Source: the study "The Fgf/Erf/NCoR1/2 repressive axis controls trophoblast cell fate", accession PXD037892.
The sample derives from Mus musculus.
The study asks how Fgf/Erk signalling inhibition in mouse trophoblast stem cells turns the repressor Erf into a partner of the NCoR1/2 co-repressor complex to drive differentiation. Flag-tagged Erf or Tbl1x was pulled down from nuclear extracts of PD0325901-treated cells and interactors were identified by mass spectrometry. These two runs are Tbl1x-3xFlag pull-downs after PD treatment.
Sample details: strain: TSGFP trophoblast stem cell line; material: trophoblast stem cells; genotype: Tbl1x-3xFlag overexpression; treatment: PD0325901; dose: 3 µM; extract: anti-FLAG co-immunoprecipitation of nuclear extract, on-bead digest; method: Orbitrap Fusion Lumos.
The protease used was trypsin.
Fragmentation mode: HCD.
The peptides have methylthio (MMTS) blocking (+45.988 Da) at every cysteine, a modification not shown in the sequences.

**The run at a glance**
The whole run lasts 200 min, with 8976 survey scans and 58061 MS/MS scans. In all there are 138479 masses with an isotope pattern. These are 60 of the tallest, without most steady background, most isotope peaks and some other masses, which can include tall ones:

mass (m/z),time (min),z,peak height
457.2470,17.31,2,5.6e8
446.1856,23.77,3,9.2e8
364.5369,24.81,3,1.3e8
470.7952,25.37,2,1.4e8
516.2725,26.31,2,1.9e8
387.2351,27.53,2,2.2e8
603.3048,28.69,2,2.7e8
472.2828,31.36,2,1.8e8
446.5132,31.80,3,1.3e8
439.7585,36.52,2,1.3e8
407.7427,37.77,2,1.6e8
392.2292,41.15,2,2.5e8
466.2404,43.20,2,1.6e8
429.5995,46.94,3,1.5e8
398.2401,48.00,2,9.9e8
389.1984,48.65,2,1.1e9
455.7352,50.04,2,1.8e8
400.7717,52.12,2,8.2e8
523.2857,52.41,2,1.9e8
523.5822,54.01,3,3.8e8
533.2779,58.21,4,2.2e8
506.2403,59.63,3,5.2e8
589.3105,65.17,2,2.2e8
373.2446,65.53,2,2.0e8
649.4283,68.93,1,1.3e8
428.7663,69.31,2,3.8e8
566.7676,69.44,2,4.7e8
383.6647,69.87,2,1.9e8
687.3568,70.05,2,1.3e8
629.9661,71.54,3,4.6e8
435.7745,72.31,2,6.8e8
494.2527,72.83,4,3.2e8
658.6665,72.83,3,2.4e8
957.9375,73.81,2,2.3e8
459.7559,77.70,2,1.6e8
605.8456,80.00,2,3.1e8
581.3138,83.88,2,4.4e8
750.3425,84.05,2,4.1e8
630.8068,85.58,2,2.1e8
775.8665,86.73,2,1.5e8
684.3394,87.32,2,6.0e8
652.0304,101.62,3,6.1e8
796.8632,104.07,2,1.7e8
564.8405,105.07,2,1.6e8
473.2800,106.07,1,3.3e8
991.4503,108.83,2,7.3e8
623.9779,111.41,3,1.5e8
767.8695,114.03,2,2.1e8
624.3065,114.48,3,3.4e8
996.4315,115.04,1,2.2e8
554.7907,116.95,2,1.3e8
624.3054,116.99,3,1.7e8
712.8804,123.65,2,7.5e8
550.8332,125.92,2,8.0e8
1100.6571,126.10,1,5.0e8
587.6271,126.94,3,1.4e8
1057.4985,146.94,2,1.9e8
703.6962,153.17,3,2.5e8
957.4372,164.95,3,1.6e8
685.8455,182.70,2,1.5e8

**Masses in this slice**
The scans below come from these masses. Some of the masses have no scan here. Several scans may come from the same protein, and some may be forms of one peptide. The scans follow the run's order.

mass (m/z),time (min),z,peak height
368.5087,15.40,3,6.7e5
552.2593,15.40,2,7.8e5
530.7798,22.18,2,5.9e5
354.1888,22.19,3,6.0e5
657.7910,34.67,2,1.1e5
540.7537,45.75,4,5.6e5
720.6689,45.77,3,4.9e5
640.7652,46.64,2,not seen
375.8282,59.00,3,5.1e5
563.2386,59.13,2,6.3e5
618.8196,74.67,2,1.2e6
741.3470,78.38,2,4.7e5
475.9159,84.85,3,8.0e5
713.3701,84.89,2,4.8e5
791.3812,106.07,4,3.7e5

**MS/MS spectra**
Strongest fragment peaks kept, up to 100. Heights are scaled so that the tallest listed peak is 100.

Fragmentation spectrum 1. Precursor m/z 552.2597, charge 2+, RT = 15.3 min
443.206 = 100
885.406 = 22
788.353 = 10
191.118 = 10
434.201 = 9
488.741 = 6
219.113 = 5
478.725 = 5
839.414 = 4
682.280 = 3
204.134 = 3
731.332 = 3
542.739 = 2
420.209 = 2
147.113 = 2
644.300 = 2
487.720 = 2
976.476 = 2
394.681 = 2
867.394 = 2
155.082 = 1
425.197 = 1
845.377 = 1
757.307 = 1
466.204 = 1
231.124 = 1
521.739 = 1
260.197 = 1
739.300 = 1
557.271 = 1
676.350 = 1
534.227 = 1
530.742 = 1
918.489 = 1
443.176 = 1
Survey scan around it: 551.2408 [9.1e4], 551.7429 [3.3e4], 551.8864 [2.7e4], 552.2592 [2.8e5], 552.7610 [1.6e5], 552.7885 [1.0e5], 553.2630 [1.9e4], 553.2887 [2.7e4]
Peptide call: FAPGSSHSEGK (prob. 99%)
Protein: Leucine zipper protein 1 (Luzp1, Q8R4U7)
Interpreted peaks:
y9²⁺	443.206
y9	885.406
y8	788.353
a2	191.118
y9-H2O²⁺	434.201
b2	219.113
y10²⁺	478.725
y2	204.134
y7	731.332
y4	420.209
y1	147.113
y6	644.300
y8²⁺	394.681
y9-H2O	867.394
internal-PG	155.082
internal-PGSSH	466.204
y5	557.271

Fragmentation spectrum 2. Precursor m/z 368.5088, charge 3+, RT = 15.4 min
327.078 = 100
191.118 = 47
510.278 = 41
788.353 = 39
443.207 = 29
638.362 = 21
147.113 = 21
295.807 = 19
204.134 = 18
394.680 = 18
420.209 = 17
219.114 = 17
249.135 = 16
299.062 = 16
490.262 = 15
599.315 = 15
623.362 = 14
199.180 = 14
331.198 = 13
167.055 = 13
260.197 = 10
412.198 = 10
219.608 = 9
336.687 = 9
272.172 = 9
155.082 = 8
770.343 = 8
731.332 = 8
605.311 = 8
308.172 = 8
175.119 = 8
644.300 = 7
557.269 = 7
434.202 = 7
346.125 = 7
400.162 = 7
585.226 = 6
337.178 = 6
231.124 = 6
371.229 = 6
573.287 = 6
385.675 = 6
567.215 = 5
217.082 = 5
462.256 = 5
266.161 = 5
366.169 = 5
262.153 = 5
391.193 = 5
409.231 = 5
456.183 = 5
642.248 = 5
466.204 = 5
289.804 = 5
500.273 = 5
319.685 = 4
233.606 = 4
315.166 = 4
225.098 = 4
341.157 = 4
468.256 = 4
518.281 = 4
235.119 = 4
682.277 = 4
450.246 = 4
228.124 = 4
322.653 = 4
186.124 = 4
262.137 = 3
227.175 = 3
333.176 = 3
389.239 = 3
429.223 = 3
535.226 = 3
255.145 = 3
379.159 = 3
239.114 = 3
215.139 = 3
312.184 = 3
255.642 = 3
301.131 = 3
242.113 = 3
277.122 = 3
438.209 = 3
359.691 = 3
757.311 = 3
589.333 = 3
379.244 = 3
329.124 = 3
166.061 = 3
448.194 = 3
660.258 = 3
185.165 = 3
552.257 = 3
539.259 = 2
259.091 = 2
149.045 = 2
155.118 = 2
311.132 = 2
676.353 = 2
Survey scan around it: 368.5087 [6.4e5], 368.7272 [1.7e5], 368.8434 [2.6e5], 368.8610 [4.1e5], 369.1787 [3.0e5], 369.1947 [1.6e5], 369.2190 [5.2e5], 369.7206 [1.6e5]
The same neutral mass as scan 1, in a different charge state and at about the same time. The peaks in common include that scan's y2, y4, y5, y6, y7, y8, y8²⁺ and y9²⁺.
Peptide call: FAPGSSHSEGK (prob. 99%)
Protein: Leucine zipper protein 1 (Luzp1, Q8R4U7)
Interpreted peaks:
a2	191.118
y8	788.353
y9²⁺	443.207
y1	147.113
y9³⁺	295.807
y2	204.134
y8²⁺	394.680
y4	420.209
b2	219.114
y8-H2O	770.343
y7	731.332
y6	644.300
y5	557.269
y9-H2O²⁺	434.202
y8-H2O²⁺	385.675
y7²⁺	366.169
internal-PGSSH	466.204
y3-H2O	315.166
y6²⁺	322.653
y2-H2O	186.124
y3	333.176
internal-PGS	242.113
prec²⁺	552.257
y5-H2O	539.259

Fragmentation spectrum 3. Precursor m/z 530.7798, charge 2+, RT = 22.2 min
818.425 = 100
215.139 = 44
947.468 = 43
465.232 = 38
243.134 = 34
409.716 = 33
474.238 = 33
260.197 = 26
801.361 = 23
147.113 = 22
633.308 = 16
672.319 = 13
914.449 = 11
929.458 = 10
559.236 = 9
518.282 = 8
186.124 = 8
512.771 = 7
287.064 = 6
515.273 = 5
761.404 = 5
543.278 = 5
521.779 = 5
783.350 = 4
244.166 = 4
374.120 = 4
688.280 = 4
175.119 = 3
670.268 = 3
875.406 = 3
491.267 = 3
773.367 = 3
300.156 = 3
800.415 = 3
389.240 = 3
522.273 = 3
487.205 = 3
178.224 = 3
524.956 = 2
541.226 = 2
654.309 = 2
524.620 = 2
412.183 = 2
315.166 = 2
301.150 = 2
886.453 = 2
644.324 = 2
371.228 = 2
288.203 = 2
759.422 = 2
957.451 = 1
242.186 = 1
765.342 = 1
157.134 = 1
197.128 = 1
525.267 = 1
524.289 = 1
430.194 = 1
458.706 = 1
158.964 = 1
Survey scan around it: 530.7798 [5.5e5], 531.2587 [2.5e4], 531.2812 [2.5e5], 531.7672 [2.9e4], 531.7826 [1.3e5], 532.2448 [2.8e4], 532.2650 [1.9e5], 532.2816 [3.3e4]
Peptide call: IEGKDEEIK (prob. 99%)
Protein: Leucine zipper protein 1 (Luzp1, Q8R4U7)
Interpreted peaks:
y7	818.425
a2	215.139
y8	947.468
y8-H2O²⁺	465.232
b2	243.134
y7²⁺	409.716
y8²⁺	474.238
y2	260.197
b7	801.361
y1	147.113
y5	633.308
b6	672.319
b8	914.449
y8-H2O	929.458
y4	518.282
internal-GK	186.124
y6	761.404
b5	543.278
prec-H2O²⁺	521.779
b7-H2O	783.350
internal-DEE	374.120
a7	773.367
b3	300.156
y7-H2O	800.415
y3	389.240
internal-DEEI	487.205
b6-H2O	654.309
internal-EGK	315.166
internal-GKD	301.150
a8	886.453
a6	644.324
y3-H2O	371.228
y2-H2O	242.186
b5-H2O	525.267
internal-EGKD	430.194

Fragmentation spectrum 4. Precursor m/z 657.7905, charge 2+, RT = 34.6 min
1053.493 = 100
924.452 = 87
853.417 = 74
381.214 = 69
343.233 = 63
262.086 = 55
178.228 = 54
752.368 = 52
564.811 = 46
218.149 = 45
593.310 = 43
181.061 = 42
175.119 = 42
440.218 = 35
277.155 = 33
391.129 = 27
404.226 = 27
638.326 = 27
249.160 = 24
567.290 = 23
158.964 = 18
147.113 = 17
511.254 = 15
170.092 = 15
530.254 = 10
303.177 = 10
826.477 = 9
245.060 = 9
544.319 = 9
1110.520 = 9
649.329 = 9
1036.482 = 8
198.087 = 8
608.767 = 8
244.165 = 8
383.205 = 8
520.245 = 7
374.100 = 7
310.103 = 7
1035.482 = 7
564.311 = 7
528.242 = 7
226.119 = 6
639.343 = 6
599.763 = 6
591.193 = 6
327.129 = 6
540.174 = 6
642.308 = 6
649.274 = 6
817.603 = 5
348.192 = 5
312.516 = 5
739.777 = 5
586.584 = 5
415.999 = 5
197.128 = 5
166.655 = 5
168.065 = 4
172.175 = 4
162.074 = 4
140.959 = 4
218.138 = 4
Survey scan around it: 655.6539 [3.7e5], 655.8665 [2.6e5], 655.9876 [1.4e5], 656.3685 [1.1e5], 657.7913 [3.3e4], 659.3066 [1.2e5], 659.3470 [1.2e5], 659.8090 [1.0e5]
Peptide call: NM[+15.9949]EATNAYTQR (prob. 99%)
Protein: Leucine zipper protein 1 (Luzp1, Q8R4U7)
Interpreted peaks:
y9	1053.493
y8	924.452
y7	853.417
b2	262.086
y6	752.368
y1	175.119
b3	391.129
y3	404.226
y5	638.326
y4	567.290
y2	303.177
b2-NH3	245.060
y9-H2O M+1	1036.482
b2-CH4SO	198.087
b3-NH3	374.100
y9-H2O	1035.482
b3-CH4SO	327.129
prec-NH3²⁺	649.274

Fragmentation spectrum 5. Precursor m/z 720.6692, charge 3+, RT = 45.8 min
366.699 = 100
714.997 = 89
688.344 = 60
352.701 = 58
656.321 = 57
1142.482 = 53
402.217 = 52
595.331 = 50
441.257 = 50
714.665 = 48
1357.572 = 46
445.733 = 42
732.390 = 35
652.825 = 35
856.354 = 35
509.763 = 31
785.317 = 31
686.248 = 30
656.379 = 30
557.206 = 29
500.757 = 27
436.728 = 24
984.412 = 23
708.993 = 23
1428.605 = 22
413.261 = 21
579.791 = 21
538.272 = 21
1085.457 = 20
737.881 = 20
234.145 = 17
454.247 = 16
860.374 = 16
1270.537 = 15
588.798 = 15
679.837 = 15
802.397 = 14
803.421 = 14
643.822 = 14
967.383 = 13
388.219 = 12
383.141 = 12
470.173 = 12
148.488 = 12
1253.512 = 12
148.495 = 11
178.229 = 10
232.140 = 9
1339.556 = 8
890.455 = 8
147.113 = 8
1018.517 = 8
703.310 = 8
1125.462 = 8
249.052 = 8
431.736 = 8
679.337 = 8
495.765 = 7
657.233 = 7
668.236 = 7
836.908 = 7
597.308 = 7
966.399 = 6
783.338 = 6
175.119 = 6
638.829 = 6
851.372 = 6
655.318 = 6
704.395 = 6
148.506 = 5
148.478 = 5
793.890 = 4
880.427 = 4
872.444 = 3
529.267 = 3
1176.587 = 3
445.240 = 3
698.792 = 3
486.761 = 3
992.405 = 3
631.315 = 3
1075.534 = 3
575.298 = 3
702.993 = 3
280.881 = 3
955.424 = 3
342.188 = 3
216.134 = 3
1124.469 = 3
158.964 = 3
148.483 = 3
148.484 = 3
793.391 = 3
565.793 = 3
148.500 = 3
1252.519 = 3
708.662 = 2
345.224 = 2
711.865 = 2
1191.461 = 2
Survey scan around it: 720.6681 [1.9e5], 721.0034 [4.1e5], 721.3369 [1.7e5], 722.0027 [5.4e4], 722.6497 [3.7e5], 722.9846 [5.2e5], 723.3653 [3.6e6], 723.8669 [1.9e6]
Peptide call: RGQVPGHASQGTQAVESSCSK (prob. 99%)
Protein: Leucine zipper protein 1 (Luzp1, Q8R4U7)
Interpreted peaks:
b7²⁺	366.699
prec-NH3³⁺	714.997
b14²⁺	688.344
y11	1142.482
b8²⁺	402.217
b6	595.331
b4	441.257
prec-H2O³⁺	714.665
y13	1357.572
b9²⁺	445.733
b7	732.390
b13²⁺	652.825
y8	856.354
b10²⁺	509.763
y7	785.317
y6	686.248
y5	557.206
b10-H2O²⁺	500.757
b9-H2O²⁺	436.728
y9	984.412
y14	1428.605
a4	413.261
b12-H2O²⁺	579.791
b11²⁺	538.272
y10	1085.457
b15²⁺	737.881
y2	234.145
y17²⁺	860.374
y12	1270.537
b12²⁺	588.798
b14-NH3²⁺	679.837
b16²⁺	802.397
b8	803.421
b13-H2O²⁺	643.822
y9-NH3	967.383
y3	383.141
y4	470.173
y12-NH3	1253.512
y13-H2O	1339.556
b9	890.455
y1	147.113
b10	1018.517
y11-NH3	1125.462
b14-H2O²⁺	679.337
y6-H2O	668.236
b17-H2O²⁺	836.908
y9-H2O	966.399
y15²⁺	783.338
y17-H2O²⁺	851.372
a7	704.395
b16-NH3²⁺	793.890
b18-H2O²⁺	880.427
b9-H2O	872.444
b11-H2O²⁺	529.267
b12	1176.587
b11	1075.534
b19-NH3²⁺	955.424
b3	342.188
y2-H2O	216.134
y11-H2O	1124.469
b16-H2O²⁺	793.391
y12-H2O	1252.519

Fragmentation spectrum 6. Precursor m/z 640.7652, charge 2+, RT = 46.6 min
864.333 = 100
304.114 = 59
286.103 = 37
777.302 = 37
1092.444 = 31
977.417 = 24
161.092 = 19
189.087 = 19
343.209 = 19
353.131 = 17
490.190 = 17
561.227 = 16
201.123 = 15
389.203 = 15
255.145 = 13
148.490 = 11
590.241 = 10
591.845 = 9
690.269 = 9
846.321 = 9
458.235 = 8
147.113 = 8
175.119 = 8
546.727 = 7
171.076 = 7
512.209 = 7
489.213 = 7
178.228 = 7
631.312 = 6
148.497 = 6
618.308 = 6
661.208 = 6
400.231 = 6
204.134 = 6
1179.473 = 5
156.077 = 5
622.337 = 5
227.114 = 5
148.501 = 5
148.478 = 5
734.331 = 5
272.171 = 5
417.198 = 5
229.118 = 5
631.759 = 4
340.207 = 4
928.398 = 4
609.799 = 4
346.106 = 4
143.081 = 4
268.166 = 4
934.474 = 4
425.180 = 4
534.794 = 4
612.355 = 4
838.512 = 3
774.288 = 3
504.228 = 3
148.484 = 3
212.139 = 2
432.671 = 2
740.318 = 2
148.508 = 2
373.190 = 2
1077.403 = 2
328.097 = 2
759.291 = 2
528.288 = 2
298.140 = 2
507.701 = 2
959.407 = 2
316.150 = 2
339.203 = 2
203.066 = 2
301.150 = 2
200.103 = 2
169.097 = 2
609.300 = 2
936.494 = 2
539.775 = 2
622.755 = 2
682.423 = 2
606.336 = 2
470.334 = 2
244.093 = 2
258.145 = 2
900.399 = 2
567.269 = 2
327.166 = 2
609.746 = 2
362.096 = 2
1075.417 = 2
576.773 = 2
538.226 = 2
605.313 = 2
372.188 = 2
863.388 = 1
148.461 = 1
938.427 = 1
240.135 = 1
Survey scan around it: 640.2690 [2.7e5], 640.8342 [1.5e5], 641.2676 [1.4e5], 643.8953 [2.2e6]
Peptide call: TSDLSSEAHCGK (prob. 99%)
Protein: Leucine zipper protein 1 (Luzp1, Q8R4U7)
Interpreted peaks:
y8	864.333
b3	304.114
b3-H2O	286.103
y7	777.302
y10	1092.444
y9	977.417
a2	161.092
b2	189.087
y3	353.131
y4	490.190
y5	561.227
internal-LS	201.123
a4	389.203
y11²⁺	590.241
y6	690.269
y8-H2O	846.321
y1	147.113
y10²⁺	546.727
b2-H2O	171.076
y9²⁺	489.213
y2	204.134
y11	1179.473
b4	417.198
internal-DL	229.118
prec-H2O²⁺	631.759
b9	928.398
internal-SEAH	425.180
b5	504.228
y8²⁺	432.671
b10	1077.403
y7-H2O	759.291
internal-SDL-H2O	298.140
y9-H2O	959.407
internal-SDL	316.150
internal-SD	203.066
y10-NH3	1075.417

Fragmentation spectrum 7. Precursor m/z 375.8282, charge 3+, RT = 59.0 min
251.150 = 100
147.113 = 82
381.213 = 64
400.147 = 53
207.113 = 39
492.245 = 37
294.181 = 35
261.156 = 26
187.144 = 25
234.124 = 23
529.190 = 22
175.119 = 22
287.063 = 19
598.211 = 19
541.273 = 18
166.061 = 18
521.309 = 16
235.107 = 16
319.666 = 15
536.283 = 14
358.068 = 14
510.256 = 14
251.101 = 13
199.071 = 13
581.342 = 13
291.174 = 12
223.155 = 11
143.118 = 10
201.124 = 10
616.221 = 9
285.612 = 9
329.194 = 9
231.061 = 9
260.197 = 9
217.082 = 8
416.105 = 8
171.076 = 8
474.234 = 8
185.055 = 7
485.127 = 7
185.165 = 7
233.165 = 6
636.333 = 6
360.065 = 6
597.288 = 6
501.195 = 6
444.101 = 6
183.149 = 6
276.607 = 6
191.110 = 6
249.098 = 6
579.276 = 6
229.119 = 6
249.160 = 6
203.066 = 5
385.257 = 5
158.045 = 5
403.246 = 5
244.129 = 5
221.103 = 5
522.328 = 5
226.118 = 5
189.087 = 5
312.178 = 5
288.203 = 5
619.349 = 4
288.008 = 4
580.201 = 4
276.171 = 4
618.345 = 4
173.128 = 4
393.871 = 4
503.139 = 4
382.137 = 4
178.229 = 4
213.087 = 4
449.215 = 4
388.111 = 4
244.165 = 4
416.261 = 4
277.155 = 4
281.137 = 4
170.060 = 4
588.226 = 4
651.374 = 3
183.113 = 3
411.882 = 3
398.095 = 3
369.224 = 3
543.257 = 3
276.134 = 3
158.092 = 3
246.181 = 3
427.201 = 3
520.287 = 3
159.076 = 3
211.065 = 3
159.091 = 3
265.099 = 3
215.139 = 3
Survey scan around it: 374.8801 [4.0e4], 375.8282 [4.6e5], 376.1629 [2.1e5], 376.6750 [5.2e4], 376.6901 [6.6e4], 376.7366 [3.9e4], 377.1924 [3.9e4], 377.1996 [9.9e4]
Peptide call: LHCESESFK (prob. 99%)
Protein: DNA-directed RNA polymerases I, II, and III subunit RPABC3 (Polr2h, Q923G2)
Interpreted peaks:
b2	251.150
y1	147.113
y3	381.213
b3	400.147
internal-SF-CO	207.113
y4-H2O	492.245
y2	294.181
b4	529.190
internal-HC	287.063
b5-H2O	598.211
internal-SF	235.107
y4	510.256
internal-ES-H2O	199.071
a2	223.155
b5	616.221
internal-ES	217.082
internal-HCE	416.105
y5	597.288
a4	501.195
y3²⁺	191.110
y5-H2O	579.276
internal-ES-CO	189.087
y2-H2O	276.171
internal-HCES	503.139
b3-H2O	382.137
y2-NH3	277.155
a5	588.226
internal-HCE-H2O	398.095
b4²⁺	265.099

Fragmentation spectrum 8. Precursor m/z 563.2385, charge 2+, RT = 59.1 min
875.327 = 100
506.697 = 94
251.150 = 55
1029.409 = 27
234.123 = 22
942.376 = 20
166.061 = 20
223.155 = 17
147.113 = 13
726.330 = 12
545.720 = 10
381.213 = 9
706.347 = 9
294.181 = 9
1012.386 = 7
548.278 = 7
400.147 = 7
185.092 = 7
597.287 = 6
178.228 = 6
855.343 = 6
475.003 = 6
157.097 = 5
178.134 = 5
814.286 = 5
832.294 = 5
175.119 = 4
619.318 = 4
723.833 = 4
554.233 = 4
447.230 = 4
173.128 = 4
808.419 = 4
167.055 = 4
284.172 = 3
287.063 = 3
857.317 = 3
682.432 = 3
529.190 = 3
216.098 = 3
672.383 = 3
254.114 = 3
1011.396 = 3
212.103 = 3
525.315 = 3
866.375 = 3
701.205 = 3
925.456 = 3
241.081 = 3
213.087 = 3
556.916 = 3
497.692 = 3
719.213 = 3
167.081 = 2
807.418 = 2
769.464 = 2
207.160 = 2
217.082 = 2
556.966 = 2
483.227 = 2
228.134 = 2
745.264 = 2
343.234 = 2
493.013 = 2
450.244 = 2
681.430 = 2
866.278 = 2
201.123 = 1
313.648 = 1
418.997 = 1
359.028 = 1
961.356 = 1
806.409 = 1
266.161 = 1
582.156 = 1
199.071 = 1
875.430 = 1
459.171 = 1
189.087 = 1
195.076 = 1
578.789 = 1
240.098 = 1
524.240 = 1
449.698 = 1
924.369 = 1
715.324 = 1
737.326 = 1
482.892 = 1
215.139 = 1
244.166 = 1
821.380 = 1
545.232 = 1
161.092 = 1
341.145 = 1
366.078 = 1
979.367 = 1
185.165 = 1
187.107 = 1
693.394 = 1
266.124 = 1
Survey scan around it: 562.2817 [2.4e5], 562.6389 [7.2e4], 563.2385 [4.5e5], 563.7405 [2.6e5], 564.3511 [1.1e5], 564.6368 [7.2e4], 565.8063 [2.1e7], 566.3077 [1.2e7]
Same neutral mass as scan 7, in a different charge state and at about the same time. Recurring here: that scan's b2, b3, b4, y1, y2, y3 and y5.
Peptide call: LHCESESFK (prob. 99%)
Protein: DNA-directed RNA polymerases I, II, and III subunit RPABC3 (Polr2h, Q923G2)
Interpreted peaks:
y7	875.327
y8²⁺	506.697
b2	251.150
a2	223.155
y1	147.113
y6	726.330
y3	381.213
y2	294.181
y8	1012.386
b3	400.147
y5	597.287
b7-H2O	814.286
b7	832.294
prec-H2O²⁺	554.233
internal-HC	287.063
y7-H2O	857.317
b4	529.190
y8-H2O²⁺	497.692
internal-ES	217.082
b6	745.264
b8-H2O	961.356
internal-ES-H2O	199.071
internal-ES-CO	189.087
internal-CES	366.078
b8	979.367

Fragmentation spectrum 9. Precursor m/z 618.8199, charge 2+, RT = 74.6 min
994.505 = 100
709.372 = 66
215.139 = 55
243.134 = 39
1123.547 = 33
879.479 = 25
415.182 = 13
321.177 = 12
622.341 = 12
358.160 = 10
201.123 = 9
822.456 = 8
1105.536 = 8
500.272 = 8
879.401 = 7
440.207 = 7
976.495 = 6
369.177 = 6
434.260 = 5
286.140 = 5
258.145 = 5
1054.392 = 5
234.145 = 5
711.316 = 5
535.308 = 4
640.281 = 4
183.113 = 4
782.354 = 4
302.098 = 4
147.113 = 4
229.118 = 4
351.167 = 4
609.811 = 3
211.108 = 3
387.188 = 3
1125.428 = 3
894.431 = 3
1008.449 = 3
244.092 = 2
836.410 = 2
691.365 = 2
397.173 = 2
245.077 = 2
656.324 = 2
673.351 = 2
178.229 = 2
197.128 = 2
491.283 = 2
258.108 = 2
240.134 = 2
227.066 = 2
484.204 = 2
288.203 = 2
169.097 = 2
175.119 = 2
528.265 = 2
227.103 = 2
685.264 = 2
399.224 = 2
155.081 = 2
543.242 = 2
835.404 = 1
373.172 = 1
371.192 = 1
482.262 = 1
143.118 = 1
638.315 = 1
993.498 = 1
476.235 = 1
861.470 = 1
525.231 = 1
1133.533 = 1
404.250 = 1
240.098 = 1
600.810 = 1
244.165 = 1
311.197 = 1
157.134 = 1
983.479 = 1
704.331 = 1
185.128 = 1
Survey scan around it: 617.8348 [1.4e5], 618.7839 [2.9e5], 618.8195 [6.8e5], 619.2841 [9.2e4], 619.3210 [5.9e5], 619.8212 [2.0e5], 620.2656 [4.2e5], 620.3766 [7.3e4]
Peptide call: IEDGISSTLSSK (prob. 99%)
Protein: Leucine zipper protein 1 (Luzp1, Q8R4U7)
Interpreted peaks:
y10	994.505
y7	709.372
a2	215.139
b2	243.134
y11	1123.547
y9	879.479
b4	415.182
y3	321.177
y6	622.341
b3	358.160
internal-IS	201.123
y8	822.456
y11-H2O	1105.536
a5	500.272
y10-H2O	976.495
y4	434.260
internal-DGI	286.140
internal-GIS	258.145
y2	234.145
y5	535.308
internal-IS-H2O	183.113
internal-EDG	302.098
y1	147.113
prec-H2O²⁺	609.811
a4	387.188
y7-H2O	691.365
b4-H2O	397.173
internal-ED	245.077
internal-GIS-H2O	240.134
internal-ED-H2O	227.066
b5	528.265
internal-DGIS	373.172
y9-H2O	861.470

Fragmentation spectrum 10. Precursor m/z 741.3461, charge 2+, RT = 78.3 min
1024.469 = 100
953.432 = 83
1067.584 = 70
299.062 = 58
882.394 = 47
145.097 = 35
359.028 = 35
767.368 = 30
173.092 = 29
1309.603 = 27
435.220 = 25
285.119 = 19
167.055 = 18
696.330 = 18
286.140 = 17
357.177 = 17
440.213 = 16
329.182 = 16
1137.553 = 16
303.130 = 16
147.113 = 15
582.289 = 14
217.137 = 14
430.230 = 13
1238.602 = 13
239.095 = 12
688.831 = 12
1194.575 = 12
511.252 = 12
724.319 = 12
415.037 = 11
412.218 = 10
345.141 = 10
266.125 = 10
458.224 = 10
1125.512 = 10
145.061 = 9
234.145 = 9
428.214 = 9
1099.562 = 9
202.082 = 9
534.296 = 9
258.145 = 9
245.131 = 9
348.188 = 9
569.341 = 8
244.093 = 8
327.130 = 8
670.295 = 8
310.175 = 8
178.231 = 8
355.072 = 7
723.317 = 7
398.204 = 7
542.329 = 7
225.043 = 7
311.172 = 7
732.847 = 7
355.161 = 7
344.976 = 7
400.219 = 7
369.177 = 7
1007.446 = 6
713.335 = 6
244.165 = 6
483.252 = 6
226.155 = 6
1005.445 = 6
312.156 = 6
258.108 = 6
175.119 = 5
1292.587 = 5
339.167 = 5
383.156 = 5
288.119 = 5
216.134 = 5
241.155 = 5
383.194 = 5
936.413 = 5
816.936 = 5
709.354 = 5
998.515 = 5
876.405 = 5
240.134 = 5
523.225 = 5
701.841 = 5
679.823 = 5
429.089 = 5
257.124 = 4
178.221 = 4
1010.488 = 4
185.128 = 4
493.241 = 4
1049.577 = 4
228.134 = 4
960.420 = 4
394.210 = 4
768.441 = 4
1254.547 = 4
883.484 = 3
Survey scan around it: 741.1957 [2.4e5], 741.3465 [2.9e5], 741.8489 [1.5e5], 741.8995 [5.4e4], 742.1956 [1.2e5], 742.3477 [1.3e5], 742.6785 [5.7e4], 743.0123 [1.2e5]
Peptide call: TAN[+0.9840]GLAADANFSNSK (prob. 99%)
Protein: Leucine zipper protein 1 (Luzp1, Q8R4U7)
Interpreted peaks:
y10	1024.469
y9	953.432
y8	882.394
a2	145.097
y7	767.368
b2	173.092
y13	1309.603
y4	435.220
y6	696.330
internal-N[+0.9840]GL	286.140
internal-AN[+0.9840]GL	357.177
b5-H2O	440.213
y11	1137.553
y1	147.113
y5	582.289
a5	430.230
y12	1194.575
b6-H2O	511.252
b4	345.141
b5	458.224
y2	234.145
internal-SN	202.082
y3	348.188
internal-AN[+0.9840]G	244.093
b4-H2O	327.130
y10-NH3	1007.446
internal-AAD	258.108
b3	288.119
y2-H2O	216.134
y9-NH3	936.413
internal-LA	185.128

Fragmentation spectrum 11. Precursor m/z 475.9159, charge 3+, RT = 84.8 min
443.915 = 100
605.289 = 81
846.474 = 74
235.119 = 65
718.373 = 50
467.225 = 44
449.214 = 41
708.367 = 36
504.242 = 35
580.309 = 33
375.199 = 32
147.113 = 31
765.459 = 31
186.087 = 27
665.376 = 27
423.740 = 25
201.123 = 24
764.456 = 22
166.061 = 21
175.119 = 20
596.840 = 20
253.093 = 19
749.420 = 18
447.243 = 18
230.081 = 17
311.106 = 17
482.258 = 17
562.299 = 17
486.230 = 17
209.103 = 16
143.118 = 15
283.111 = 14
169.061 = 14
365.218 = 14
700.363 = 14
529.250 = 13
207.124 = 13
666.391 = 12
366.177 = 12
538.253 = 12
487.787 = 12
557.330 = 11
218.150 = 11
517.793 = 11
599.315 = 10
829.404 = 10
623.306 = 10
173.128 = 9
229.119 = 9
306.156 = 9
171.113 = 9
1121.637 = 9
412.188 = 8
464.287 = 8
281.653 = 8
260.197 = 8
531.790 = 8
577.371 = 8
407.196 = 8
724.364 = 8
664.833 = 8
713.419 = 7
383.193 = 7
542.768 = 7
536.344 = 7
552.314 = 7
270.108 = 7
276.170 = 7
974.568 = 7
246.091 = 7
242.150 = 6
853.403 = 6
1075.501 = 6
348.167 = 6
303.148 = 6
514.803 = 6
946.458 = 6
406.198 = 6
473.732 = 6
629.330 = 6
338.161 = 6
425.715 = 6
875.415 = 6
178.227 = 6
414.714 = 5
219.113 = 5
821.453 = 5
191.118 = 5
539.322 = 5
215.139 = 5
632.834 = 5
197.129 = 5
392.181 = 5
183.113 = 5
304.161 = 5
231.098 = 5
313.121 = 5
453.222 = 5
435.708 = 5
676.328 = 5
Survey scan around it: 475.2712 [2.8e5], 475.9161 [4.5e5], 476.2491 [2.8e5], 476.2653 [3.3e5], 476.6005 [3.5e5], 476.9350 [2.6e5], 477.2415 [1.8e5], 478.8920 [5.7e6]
Peptide call: HDITLQLTEAER (prob. 99%)
Protein: Leucine zipper protein 1 (Luzp1, Q8R4U7)
Interpreted peaks:
y5	605.289
y6	718.373
b4	467.225
b4-H2O	449.214
b6	708.367
y4	504.242
b5	580.309
y3	375.199
y1	175.119
b2	253.093
b5-H2O	562.299
y4-H2O	486.230
y6-H2O	700.363
b3	366.177
y7-NH3	829.404
b5-H2O²⁺	281.653
a5	552.314
b3-H2O	348.167
y5²⁺	303.148
y7-H2O²⁺	414.714
b7	821.453
y2	304.161
Probably co-isolated: PHAFKPGDLVFAK (3+, m/z 476.27): y1 147.113, y2 218.150, b2 235.119, b3 306.156, y3 365.218, b4 453.222, y4 464.287, y5 577.371, y7 749.420, y8 846.474, y9 974.568, y10 1121.637

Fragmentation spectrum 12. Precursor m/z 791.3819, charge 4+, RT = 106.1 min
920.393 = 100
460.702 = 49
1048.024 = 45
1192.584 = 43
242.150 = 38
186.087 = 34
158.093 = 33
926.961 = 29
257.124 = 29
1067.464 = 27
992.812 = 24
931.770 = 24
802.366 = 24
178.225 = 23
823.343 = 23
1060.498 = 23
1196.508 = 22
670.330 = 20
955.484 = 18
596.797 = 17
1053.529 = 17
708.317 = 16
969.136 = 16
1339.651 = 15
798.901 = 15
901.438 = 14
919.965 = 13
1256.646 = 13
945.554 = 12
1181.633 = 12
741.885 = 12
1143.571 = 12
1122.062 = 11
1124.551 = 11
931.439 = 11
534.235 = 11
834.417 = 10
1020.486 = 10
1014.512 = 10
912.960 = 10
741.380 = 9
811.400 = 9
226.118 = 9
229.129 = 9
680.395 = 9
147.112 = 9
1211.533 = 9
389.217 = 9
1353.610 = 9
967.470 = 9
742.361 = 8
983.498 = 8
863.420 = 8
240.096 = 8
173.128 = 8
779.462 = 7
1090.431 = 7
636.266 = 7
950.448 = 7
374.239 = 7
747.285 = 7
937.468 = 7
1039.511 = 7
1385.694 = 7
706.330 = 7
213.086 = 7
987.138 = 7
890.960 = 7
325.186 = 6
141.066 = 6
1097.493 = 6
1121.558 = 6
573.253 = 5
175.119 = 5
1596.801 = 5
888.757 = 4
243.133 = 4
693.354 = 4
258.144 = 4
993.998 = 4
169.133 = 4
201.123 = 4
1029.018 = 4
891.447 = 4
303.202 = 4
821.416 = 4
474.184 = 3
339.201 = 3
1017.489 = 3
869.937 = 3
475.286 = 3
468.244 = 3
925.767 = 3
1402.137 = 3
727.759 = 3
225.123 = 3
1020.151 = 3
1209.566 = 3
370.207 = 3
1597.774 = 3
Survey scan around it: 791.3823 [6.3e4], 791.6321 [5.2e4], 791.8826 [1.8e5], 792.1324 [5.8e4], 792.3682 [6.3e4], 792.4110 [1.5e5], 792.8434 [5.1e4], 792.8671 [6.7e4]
Peptide call: NAAIENDSVKPTRPSSNAIEFPDANCAGVK at M+1 (prob. 99%)
Protein: Leucine zipper protein 1 (Luzp1, Q8R4U7)
Interpreted peaks:
y9	920.393
y9²⁺	460.702
b20²⁺	1048.024
b2	186.087
a2	158.093
b18²⁺	926.961
b3	257.124
y10	1067.464
y28³⁺	992.812
y26³⁺ M+1	931.770
y8	823.343
y20²⁺	1060.498
y11	1196.508
y7	708.317
y27³⁺	969.136
b21²⁺ M+1	1122.062
y21²⁺	1124.551
y26³⁺	931.439
y10²⁺	534.235
b16²⁺	834.417
a3	229.129
y1	147.112
b19²⁺	983.498
b3-NH3	240.096
y4	374.239
b20-NH3²⁺	1039.511
internal-PD	213.086
b21²⁺	1121.558
internal-IE	243.133
b17²⁺	891.447
y3	303.202
internal-IE-H2O	225.123
b4	370.207

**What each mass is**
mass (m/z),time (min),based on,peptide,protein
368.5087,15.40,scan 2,FAPGSSHSEGK,Luzp1
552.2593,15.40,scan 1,FAPGSSHSEGK,Luzp1
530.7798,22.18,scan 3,IEGKDEEIK,Luzp1
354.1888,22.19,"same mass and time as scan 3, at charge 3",IEGKDEEIK,Luzp1
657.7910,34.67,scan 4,NM[+15.9949]EATNAYTQR,Luzp1
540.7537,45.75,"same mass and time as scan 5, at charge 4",RGQVPGHASQGTQAVESSCSK,Luzp1
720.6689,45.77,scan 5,RGQVPGHASQGTQAVESSCSK,Luzp1
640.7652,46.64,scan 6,TSDLSSEAHCGK,Luzp1
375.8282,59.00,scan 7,LHCESESFK,Polr2h
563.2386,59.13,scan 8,LHCESESFK,Polr2h
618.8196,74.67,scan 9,IEDGISSTLSSK,Luzp1
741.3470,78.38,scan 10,TAN[+0.9840]GLAADANFSNSK,Luzp1
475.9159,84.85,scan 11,HDITLQLTEAER,Luzp1
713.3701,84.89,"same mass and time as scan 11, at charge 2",HDITLQLTEAER,Luzp1
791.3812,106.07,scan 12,NAAIENDSVKPTRPSSNAIEFPDANCAGVK at M+1,Luzp1

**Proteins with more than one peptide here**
- Scans 1, 2, 3, 4, 5, 6, 9, 10, 11 and 12: 9 peptides of Leucine zipper protein 1 (Luzp1, Q8R4U7). These scans cover residues 75-83, 243-254, 456-466, 531-563, 585-599, 711-740, 850-861 and 939-949 of its 1068 residues.